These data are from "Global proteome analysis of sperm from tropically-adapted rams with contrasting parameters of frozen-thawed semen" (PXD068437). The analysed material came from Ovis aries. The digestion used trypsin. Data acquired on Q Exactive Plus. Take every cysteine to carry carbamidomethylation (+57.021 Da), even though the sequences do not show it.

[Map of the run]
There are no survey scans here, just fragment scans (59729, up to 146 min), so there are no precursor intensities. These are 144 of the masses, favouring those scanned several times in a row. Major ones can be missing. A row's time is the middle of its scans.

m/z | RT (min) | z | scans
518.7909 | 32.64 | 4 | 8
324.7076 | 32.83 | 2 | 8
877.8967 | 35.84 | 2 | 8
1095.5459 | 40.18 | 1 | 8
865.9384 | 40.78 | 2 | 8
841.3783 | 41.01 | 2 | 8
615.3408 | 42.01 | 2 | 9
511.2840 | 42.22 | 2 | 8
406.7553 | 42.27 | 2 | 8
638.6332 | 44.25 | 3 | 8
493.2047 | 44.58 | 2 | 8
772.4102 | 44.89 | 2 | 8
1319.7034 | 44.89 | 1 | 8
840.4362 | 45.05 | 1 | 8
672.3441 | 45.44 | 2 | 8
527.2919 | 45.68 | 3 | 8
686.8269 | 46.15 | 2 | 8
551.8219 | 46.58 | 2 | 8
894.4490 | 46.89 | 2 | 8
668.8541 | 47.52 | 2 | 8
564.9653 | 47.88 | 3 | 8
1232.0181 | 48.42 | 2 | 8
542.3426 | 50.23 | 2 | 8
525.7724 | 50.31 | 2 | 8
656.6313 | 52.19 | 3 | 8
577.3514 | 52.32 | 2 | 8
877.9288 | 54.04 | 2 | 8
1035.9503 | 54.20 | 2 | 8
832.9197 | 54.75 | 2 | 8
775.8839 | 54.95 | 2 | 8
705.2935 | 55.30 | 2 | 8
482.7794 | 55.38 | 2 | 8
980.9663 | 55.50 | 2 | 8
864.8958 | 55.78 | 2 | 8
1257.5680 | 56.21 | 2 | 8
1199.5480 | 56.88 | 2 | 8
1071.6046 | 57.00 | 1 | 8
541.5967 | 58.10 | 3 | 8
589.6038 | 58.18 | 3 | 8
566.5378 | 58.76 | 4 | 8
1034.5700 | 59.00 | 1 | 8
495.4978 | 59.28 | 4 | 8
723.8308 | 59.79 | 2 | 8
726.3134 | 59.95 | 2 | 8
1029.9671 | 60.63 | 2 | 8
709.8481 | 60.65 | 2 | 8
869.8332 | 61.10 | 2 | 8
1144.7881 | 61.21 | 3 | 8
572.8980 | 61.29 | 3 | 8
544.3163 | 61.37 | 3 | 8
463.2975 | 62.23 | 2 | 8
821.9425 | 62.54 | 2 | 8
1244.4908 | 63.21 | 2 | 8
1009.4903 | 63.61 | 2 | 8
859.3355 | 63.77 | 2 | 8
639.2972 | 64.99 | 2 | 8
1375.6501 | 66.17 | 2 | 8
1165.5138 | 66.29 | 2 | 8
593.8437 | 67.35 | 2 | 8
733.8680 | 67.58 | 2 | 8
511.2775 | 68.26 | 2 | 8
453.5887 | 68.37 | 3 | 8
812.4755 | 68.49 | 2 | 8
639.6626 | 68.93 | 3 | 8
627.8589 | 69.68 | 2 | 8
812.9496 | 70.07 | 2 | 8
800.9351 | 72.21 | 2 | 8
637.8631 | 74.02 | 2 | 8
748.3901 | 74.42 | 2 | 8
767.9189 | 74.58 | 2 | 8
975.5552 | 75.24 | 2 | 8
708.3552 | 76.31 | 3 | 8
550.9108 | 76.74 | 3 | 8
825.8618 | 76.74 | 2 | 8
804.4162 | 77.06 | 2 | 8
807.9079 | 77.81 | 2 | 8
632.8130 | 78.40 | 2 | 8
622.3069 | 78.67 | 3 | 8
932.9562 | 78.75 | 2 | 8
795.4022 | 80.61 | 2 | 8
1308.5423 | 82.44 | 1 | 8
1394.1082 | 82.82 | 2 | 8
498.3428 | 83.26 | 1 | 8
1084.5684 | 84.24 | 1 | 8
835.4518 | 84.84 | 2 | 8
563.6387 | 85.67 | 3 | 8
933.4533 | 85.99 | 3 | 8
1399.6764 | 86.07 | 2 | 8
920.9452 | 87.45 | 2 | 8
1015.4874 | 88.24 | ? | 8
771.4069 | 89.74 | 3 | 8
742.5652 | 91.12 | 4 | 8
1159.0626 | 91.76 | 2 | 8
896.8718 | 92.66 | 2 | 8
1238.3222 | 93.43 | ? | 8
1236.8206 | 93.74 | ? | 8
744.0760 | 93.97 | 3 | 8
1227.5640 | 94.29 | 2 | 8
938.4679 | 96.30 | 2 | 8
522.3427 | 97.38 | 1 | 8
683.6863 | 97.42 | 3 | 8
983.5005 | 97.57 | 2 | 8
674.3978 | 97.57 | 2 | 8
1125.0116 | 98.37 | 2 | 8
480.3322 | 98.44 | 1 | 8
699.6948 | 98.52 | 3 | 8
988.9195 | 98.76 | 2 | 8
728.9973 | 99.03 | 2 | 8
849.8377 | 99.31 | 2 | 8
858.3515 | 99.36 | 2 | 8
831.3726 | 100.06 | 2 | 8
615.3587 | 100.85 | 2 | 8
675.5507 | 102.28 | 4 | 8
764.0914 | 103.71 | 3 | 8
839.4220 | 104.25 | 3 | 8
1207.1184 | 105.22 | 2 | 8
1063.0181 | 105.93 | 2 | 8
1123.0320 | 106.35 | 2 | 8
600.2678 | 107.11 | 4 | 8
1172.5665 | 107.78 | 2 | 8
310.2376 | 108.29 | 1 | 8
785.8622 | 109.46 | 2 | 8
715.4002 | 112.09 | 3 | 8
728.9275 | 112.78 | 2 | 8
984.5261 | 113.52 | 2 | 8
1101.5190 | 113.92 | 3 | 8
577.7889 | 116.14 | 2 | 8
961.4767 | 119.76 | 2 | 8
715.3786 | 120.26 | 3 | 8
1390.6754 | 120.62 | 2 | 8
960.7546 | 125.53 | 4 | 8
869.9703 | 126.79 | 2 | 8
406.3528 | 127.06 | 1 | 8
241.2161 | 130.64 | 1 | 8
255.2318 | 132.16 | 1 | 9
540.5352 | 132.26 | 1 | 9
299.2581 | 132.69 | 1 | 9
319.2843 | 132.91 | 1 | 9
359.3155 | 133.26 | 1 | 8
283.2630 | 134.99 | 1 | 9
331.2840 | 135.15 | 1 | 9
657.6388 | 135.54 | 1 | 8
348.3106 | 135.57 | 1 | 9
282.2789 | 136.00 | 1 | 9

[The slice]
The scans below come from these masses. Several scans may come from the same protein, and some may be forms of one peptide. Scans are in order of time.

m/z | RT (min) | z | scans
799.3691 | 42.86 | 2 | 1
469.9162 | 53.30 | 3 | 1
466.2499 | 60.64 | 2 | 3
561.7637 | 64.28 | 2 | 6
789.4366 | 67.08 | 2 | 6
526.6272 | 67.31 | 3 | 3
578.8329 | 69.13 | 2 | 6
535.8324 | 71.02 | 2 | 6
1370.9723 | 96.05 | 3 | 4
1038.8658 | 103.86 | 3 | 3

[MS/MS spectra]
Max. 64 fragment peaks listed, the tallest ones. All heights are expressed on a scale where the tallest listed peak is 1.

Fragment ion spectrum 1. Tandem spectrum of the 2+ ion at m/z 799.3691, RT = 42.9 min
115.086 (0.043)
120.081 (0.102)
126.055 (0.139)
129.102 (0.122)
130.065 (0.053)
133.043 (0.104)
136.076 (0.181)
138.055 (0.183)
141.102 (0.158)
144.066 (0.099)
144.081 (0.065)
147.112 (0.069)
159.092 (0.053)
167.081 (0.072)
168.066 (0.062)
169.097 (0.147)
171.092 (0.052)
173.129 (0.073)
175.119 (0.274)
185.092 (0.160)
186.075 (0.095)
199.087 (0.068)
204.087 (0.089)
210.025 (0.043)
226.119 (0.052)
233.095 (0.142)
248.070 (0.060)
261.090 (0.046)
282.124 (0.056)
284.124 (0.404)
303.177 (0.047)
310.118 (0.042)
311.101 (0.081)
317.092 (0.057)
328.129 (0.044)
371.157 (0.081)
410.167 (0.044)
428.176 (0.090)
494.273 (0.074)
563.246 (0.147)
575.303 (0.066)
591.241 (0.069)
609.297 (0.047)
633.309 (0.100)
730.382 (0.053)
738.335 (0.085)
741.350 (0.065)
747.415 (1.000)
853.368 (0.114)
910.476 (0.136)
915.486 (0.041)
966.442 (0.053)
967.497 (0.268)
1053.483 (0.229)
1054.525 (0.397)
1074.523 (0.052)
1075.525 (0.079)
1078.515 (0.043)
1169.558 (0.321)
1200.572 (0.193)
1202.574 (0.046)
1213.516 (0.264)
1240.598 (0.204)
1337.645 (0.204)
Ranking:
1. EMPADSGYPAYLGAR: 99%
Protein: ATPase H+ transporting V1 subunit A (ATP6V1A, A0AC11DYG0)
Annotated peaks: imm. Y = 136.076, PA-CO internal = 141.102, PA internal = 169.097, y1 = 175.119, a2 = 233.095, b2 = 261.090, PAD internal = 284.124, y3 = 303.177, PADS internal = 371.157, PADSG internal = 428.176, PADSGY internal = 591.241, y7-NH3 = 730.382, y7 = 747.415, y8 = 910.476, y9 = 967.497, y10 = 1054.525, y11 = 1169.558, y12 = 1240.598, y13 = 1337.645

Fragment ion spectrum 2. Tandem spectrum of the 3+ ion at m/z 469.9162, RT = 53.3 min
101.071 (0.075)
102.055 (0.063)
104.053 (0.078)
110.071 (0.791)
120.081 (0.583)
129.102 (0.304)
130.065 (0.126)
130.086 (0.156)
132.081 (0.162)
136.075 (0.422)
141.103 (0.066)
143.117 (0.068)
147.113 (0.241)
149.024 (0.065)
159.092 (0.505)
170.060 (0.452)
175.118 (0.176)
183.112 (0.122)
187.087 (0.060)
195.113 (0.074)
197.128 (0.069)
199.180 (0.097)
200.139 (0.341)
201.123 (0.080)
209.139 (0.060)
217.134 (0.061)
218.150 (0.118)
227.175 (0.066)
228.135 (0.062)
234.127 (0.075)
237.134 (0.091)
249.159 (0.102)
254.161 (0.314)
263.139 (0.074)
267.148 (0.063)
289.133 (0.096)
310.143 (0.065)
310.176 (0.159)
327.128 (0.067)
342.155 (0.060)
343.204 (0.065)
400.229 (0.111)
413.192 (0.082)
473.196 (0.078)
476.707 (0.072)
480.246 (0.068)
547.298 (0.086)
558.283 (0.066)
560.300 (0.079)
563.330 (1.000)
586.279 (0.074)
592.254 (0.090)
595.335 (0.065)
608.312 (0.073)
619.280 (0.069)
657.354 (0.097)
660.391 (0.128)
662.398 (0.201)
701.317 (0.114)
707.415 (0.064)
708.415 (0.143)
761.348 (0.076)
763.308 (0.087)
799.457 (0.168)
Ranking: unidentified

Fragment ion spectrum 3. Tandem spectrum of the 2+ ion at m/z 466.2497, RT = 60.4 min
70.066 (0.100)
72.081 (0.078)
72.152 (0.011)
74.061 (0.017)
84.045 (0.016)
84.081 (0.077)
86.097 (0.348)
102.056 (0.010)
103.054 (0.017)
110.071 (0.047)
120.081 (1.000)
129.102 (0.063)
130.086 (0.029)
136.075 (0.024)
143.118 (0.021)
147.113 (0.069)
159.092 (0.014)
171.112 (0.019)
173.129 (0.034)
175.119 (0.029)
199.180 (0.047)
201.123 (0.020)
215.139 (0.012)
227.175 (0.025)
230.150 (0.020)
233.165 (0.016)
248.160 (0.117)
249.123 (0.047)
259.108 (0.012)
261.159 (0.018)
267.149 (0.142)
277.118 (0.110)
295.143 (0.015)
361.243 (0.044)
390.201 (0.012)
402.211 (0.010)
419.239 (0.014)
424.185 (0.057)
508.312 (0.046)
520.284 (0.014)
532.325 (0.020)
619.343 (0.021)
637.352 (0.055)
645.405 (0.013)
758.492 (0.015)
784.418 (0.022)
Ranking:
1. FFEFLTK: 99%
Protein: Calcineurin-binding protein cabin-1 (JEQ12_007533, A0A836A066)
Annotated peaks: imm. T = 74.061, imm. E-H2O = 84.045, imm. K-NH3 = 84.081, imm. L/I = 86.097, imm. E = 102.056, imm. F = 120.081, y1-H2O = 129.102, y1-NH3 = 130.086, y1 = 147.113, LT internal = 215.139, y2-H2O = 230.150, FL-CO internal = 233.165, y2 = 248.160, FE-CO internal = 249.123, FE-H2O internal = 259.108, FL internal = 261.159, a2 = 267.149, FE internal = 277.118, b2 = 295.143, y3 = 361.243, EFL internal = 390.201, b3 = 424.185, y4 = 508.312, y5-H2O = 619.343, y5 = 637.352, y6 = 784.418

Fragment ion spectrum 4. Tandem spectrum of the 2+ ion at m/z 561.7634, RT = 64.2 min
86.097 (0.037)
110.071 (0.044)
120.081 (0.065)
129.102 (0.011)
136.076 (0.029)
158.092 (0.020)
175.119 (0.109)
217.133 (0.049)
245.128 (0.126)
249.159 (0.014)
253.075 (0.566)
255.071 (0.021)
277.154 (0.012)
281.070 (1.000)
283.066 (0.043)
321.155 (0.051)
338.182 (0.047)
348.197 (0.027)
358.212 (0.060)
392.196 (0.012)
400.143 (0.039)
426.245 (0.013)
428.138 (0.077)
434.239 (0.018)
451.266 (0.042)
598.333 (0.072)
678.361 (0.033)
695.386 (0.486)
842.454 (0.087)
Ranking: no reliable match

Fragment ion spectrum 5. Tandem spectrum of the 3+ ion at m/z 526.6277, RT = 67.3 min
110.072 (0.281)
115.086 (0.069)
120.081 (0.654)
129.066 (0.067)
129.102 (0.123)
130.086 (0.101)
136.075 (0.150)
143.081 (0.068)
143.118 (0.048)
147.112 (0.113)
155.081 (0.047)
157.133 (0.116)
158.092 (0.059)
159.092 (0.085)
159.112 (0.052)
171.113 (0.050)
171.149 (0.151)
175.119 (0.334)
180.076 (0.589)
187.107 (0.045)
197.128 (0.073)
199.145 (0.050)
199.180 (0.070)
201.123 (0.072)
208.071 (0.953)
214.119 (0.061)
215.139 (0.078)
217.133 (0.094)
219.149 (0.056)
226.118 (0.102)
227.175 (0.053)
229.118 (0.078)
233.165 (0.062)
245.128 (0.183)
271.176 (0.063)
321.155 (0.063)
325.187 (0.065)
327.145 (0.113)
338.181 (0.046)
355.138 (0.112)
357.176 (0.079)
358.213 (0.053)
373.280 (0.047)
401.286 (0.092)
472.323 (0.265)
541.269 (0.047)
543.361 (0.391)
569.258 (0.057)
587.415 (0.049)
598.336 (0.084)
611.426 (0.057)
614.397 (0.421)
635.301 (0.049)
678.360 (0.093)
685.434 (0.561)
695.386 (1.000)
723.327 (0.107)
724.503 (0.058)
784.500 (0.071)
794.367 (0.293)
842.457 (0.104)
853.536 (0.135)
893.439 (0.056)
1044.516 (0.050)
Ranking:
1. LDQPDPGAVAAAAILR: 99%
Protein: Triokinase and FMN cyclase (TKFC, A0AC11BKL8)
Annotated peaks: y1-NH3 = 158.092, y1 = 175.119, a2 = 201.123, AAA internal = 214.119, PGA internal = 226.118, b2 = 229.118, y2-NH3 = 271.176, PGAV internal = 325.187, b3 = 357.176, y3 = 401.286, y4 = 472.323, y5 = 543.361, b5 = 569.258, y6 = 614.397, y7 = 685.434, b7 = 723.327, y8 = 784.500, b8 = 794.367, b9 = 893.439

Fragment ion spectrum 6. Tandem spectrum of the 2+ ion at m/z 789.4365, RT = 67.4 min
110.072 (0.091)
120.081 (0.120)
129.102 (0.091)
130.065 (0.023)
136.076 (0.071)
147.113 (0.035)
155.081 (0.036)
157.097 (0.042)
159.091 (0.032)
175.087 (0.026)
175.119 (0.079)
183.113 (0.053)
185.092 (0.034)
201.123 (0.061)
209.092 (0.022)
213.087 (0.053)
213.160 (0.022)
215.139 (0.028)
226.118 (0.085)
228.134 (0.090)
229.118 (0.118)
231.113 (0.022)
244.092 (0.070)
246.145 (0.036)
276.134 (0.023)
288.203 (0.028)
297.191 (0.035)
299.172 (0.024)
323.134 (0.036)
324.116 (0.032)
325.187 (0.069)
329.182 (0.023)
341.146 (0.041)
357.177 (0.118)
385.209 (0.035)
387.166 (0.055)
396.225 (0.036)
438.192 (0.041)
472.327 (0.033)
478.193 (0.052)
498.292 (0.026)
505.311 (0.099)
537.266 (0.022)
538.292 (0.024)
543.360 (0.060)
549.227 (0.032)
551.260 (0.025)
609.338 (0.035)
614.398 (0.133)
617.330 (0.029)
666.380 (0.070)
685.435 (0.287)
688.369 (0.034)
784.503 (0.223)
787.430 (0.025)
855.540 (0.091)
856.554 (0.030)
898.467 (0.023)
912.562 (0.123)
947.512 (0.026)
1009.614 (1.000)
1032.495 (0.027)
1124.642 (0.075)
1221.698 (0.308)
Same neutral mass as scan 5, at another charge and at about the same time. Recurring here: scan 5's b2, b3, y1, y4, y5, y6, y7 and y8.
Ranking:
1. LDQPDPGAVAAAAILR: 99%
Protein: Triokinase and FMN cyclase (TKFC, A0AC11BKL8)
Annotated peaks: PG internal = 155.081, y1 = 175.119, PD-CO internal = 185.092, a2 = 201.123, PD internal = 213.087, QP internal = 226.118, GAV internal = 228.134, b2 = 229.118, DQ internal = 244.092, y2 = 288.203, GAVA internal = 299.172, PGAV internal = 325.187, a3 = 329.182, DQP internal = 341.146, b3 = 357.177, PGAVA internal = 396.225, y4 = 472.327, y11++ = 505.311, PDPGAV internal = 537.266, y5 = 543.360, y6 = 614.398, y14-H2O++ = 666.380, y7 = 685.435, y8 = 784.503, y9 = 855.540, y10 = 912.562, y11 = 1009.614, y12 = 1124.642, y13 = 1221.698

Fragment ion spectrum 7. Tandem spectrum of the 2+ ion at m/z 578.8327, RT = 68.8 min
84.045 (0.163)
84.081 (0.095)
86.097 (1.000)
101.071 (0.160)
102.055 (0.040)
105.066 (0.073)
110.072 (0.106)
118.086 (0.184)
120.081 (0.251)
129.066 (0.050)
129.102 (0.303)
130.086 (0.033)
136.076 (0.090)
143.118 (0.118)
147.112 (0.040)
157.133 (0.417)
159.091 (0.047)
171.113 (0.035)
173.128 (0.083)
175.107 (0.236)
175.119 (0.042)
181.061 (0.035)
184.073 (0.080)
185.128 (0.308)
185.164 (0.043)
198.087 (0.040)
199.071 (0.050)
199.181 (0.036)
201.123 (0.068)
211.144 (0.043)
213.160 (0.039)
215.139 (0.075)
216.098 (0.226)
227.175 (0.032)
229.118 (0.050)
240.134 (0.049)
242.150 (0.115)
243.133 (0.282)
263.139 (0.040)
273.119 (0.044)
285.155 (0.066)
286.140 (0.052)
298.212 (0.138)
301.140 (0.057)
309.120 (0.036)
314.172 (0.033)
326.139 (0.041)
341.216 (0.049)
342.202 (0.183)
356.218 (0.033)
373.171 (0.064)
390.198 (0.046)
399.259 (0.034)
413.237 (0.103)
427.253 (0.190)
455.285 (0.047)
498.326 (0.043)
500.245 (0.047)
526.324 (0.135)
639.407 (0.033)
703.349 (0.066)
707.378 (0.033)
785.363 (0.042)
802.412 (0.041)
Ranking:
1. AILEVLQSQGV: 99%
Protein: Triokinase and FMN cyclase (TKFC, A0AC11BKL8)
Annotated peaks: imm. E-H2O = 84.045, imm. L/I = 86.097, imm. Q = 101.071, imm. E = 102.055, y1 = 118.086, a2 = 157.133, y2 = 175.107, b2 = 185.128, VL-CO internal = 185.164, QS-H2O internal = 198.087, IL-CO internal = 199.181, EV-CO internal = 201.123, VL internal = 213.160, LE-CO internal = 215.139, QS internal = 216.098, IL internal = 227.175, EV internal = 229.118, LQ internal = 242.150, LE internal = 243.133, SQG internal = 273.119, y3-H2O = 285.155, y3-NH3 = 286.140, b3 = 298.212, VLQ internal = 341.216, LEV internal = 342.202, ILE internal = 356.218, y4-NH3 = 373.171, y4 = 390.198, a4 = 399.259, b4 = 427.253, ILEV internal = 455.285, a5 = 498.326, y5-H2O = 500.245, b5 = 526.324, b6 = 639.407

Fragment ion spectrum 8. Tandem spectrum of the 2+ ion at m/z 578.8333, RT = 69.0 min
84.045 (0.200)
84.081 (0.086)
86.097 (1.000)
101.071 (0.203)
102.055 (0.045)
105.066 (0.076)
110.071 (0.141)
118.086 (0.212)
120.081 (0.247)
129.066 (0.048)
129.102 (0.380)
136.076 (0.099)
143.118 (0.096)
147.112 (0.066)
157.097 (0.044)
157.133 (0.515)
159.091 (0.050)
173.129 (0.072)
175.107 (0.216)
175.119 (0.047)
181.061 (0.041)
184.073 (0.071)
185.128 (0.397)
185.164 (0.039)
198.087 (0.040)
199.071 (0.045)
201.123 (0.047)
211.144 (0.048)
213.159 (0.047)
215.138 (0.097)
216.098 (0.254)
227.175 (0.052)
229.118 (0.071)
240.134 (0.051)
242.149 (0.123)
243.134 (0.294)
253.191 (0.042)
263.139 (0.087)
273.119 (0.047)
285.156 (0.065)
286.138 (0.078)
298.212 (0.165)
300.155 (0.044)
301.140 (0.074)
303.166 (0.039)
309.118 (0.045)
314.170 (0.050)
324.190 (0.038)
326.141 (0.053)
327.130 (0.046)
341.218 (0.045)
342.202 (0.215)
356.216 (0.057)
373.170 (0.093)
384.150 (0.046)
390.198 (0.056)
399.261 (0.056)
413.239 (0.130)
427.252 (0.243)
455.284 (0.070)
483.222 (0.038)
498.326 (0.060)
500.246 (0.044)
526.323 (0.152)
The same precursor as scan 7 and at about the same time. Recurring here: that scan's b2, b3, b4, b5, y1, y2 and y4.
Ranking:
1. AILEVLQSQGV: 99%
Protein: Triokinase and FMN cyclase (TKFC, A0AC11BKL8)
Annotated peaks: imm. E-H2O = 84.045, imm. L/I = 86.097, imm. Q = 101.071, imm. E = 102.055, y1 = 118.086, y2-H2O = 157.097, a2 = 157.133, y2 = 175.107, b2 = 185.128, VL-CO internal = 185.164, QS-H2O internal = 198.087, EV-CO internal = 201.123, VL internal = 213.159, LE-CO internal = 215.138, QS internal = 216.098, IL internal = 227.175, EV internal = 229.118, LQ internal = 242.149, LE internal = 243.134, SQG internal = 273.119, y3-H2O = 285.156, y3-NH3 = 286.138, b3 = 298.212, y3 = 303.166, LEV-H2O internal = 324.190, VLQ internal = 341.218, LEV internal = 342.202, ILE internal = 356.216, y4-NH3 = 373.170, y4 = 390.198, a4 = 399.261, b4 = 427.252, ILEV internal = 455.284, a5 = 498.326, y5-H2O = 500.246, b5 = 526.323

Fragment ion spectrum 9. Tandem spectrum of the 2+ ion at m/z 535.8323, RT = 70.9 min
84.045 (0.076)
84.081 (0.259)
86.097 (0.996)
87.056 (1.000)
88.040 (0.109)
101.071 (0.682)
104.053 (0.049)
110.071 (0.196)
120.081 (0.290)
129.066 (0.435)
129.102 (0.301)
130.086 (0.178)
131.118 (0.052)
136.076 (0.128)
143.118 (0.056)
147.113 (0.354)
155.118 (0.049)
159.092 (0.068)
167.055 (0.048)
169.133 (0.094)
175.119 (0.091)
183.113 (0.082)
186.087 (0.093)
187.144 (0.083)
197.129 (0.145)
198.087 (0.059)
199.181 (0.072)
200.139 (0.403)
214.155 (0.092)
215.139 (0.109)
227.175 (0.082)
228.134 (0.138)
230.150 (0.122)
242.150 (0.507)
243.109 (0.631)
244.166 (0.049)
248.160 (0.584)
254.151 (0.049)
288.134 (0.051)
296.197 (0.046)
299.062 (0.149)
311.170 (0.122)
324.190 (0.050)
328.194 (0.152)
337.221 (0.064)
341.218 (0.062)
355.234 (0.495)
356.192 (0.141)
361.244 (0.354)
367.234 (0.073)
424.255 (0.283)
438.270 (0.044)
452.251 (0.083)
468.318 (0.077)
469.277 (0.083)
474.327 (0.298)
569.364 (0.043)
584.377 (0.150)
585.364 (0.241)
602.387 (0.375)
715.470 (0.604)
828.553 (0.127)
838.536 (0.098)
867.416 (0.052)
Ranking:
1. GANLLQILTK: 99%
Protein: Triokinase and FMN cyclase (TKFC, A0AC11BKL8)
Annotated peaks: imm. Q-NH3 = 84.045, imm. K-NH3 = 84.081, imm. L/I = 86.097, imm. N = 87.056, a2 = 101.071, b2 = 129.066, y1-H2O = 129.102, y1-NH3 = 130.086, y1 = 147.113, AN internal = 186.087, LT-CO internal = 187.144, LT-H2O internal = 197.129, LL-CO internal = 199.181, NL-CO internal = 200.139, LQ-CO internal = 214.155, LT internal = 215.139, LL internal = 227.175, NL internal = 228.134, y2-H2O = 230.150, LQ internal = 242.150, b3 = 243.109, y2 = 248.160, NLL internal = 341.218, LLQ internal = 355.234, b4 = 356.192, y3 = 361.244, b5-NH3 = 452.251, LLQI internal = 468.318, b5 = 469.277, y4 = 474.327, y5-H2O = 584.377, y5-NH3 = 585.364, y5 = 602.387, y6 = 715.470, y7 = 828.553

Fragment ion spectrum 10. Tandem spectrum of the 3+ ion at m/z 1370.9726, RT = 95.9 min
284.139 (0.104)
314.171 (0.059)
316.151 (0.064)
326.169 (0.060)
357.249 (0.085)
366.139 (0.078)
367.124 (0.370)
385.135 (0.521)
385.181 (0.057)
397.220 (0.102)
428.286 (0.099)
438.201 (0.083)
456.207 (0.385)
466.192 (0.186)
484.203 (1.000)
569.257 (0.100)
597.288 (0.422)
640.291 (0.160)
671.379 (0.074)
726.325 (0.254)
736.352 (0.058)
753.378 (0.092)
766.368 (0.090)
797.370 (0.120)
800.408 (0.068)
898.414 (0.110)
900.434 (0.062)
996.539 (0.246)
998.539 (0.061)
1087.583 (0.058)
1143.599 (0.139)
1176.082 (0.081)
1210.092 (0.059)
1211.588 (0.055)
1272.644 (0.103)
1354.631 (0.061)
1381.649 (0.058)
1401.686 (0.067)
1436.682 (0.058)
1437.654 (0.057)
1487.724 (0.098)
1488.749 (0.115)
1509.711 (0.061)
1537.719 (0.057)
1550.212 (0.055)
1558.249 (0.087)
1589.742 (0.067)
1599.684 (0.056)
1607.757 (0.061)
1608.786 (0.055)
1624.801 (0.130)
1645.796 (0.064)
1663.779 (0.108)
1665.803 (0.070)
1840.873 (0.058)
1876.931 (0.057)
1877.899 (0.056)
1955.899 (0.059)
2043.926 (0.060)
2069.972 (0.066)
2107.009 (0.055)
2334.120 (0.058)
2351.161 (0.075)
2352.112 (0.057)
Ranking:
1. YSNSDVIIYVGCGERGNEMSEVLRDFPELTMEVDGK selected as M+2: 40%
Protein: ATPase H+ transporting V1 subunit A (ATP6V1A, A0AC11DYG0), if the peptide is right
Annotated peaks: b11 = 1211.588, b29++ = 1665.803, y16 = 1877.899

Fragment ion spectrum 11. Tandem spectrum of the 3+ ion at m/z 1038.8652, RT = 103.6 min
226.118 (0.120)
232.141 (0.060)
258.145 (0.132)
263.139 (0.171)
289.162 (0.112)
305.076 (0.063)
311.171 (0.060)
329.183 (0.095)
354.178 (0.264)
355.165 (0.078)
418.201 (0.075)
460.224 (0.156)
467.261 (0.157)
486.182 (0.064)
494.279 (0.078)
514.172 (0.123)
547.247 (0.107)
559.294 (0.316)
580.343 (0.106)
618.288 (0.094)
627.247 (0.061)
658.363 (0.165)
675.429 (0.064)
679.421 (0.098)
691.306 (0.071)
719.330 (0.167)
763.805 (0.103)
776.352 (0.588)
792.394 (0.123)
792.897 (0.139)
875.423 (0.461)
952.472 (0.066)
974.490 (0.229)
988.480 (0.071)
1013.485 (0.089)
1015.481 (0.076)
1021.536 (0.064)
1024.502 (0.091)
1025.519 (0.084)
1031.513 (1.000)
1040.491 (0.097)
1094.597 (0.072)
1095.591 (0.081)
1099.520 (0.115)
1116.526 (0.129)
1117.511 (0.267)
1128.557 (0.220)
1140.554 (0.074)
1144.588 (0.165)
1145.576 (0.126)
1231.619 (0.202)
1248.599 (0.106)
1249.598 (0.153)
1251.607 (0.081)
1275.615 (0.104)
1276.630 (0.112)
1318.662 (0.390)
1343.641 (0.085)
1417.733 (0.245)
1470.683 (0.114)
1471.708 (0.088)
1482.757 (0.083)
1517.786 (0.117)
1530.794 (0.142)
Ranking:
1. SGLAMVVN(deam)GSAEPGAQLLVSSIGVVGTAEENR selected as M+1: 90%
Protein: Calcineurin-binding protein cabin-1 (JEQ12_007533, A0A836A066)
Annotated peaks: PGA internal = 226.118, b3 = 258.145, y2 = 289.162, b4-H2O = 311.171, b4 = 329.183, PGAQ internal = 354.178, y3 = 418.201, b5 = 460.224, PGAQL internal = 467.261, y4 = 547.247, b6 = 559.294, PGAQLL internal = 580.343, y5 = 618.288, b7 = 658.363, y6 = 719.330, y7 = 776.352, y8 = 875.423, y9 = 974.490, b11 = 988.480, y10-H2O = 1013.485, y10 = 1031.513, b12-H2O = 1099.520, b12 = 1117.511, y11 = 1144.588, y12 = 1231.619, y13 = 1318.662, y14 = 1417.733, b16 = 1470.683, y15 = 1530.794

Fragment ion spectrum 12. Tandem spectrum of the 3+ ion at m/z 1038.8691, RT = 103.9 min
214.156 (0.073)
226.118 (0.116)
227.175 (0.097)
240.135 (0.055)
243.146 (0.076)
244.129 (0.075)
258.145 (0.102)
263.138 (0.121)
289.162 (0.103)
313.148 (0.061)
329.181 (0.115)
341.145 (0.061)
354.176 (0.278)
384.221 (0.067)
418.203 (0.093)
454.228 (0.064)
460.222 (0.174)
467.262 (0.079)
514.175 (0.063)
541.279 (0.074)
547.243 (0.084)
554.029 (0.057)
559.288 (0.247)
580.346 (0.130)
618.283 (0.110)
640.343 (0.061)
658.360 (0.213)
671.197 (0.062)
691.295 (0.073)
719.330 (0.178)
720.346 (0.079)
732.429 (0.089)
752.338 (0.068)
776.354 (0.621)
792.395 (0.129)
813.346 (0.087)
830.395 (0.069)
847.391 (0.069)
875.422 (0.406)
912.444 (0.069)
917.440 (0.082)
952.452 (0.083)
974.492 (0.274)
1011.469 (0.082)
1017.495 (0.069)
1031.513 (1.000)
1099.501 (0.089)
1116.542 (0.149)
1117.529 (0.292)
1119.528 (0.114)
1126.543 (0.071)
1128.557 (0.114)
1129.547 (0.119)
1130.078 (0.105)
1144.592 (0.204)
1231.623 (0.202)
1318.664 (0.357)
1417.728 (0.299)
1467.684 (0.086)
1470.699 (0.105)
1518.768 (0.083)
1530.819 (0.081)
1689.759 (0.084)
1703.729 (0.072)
Ranking:
1. SGLAMVVN(deam)GSAEPGAQLLVSSIGVVGTAEENR selected as M+1: 90%
Protein: Calcineurin-binding protein cabin-1 (JEQ12_007533, A0A836A066)
Annotated peaks: PGA internal = 226.118, LL internal = 227.175, b3-H2O = 240.135, b3 = 258.145, y2 = 289.162, b4 = 329.181, PGAQ internal = 354.176, y3 = 418.203, b5 = 460.222, PGAQL internal = 467.262, b6-H2O = 541.279, y4 = 547.243, b6 = 559.288, PGAQLL internal = 580.346, y5 = 618.283, b7-H2O = 640.343, b7 = 658.360, y6 = 719.330, y7 = 776.354, b9 = 830.395, y8 = 875.422, b10 = 917.440, y9 = 974.492, y10 = 1031.513, b12-H2O = 1099.501, b12 = 1117.529, y11 = 1144.592, y12 = 1231.623, y13 = 1318.664, y14 = 1417.728, b16 = 1470.699, y15 = 1530.819

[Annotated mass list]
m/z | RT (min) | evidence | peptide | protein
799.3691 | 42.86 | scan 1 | EMPADSGYPAYLGAR | ATP6V1A
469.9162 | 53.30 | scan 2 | unassigned | -
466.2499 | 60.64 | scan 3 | FFEFLTK | Calcineurin-binding protein cabin-1 (A0A836A066)
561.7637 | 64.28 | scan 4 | unassigned | -
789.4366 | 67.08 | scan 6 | LDQPDPGAVAAAAILR | TKFC
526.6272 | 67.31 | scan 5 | LDQPDPGAVAAAAILR | TKFC
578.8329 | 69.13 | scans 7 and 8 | AILEVLQSQGV | TKFC
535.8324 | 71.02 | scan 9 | GANLLQILTK | TKFC
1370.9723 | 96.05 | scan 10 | YSNSDVIIYVGCGERGNEMSEVLRDFPELTMEVDGK selected as M+2 (only a guess) | ATP6V1A, if the peptide is right
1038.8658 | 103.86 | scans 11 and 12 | SGLAMVVN(deam)GSAEPGAQLLVSSIGVVGTAEENR selected as M+1 | Calcineurin-binding protein cabin-1 (A0A836A066)

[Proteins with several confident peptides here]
- Scans 3, 11 and 12: 2 peptides of Calcineurin-binding protein cabin-1 (JEQ12_007533, A0A836A066). These scans cover residues 44-75 and 81-87 of its 2285 residues.
- Scans 5, 6, 7, 8 and 9: 3 peptides of Triokinase and FMN cyclase (TKFC, A0AC11BKL8). These scans cover residues 513-522 and 552-578 of its 578 residues.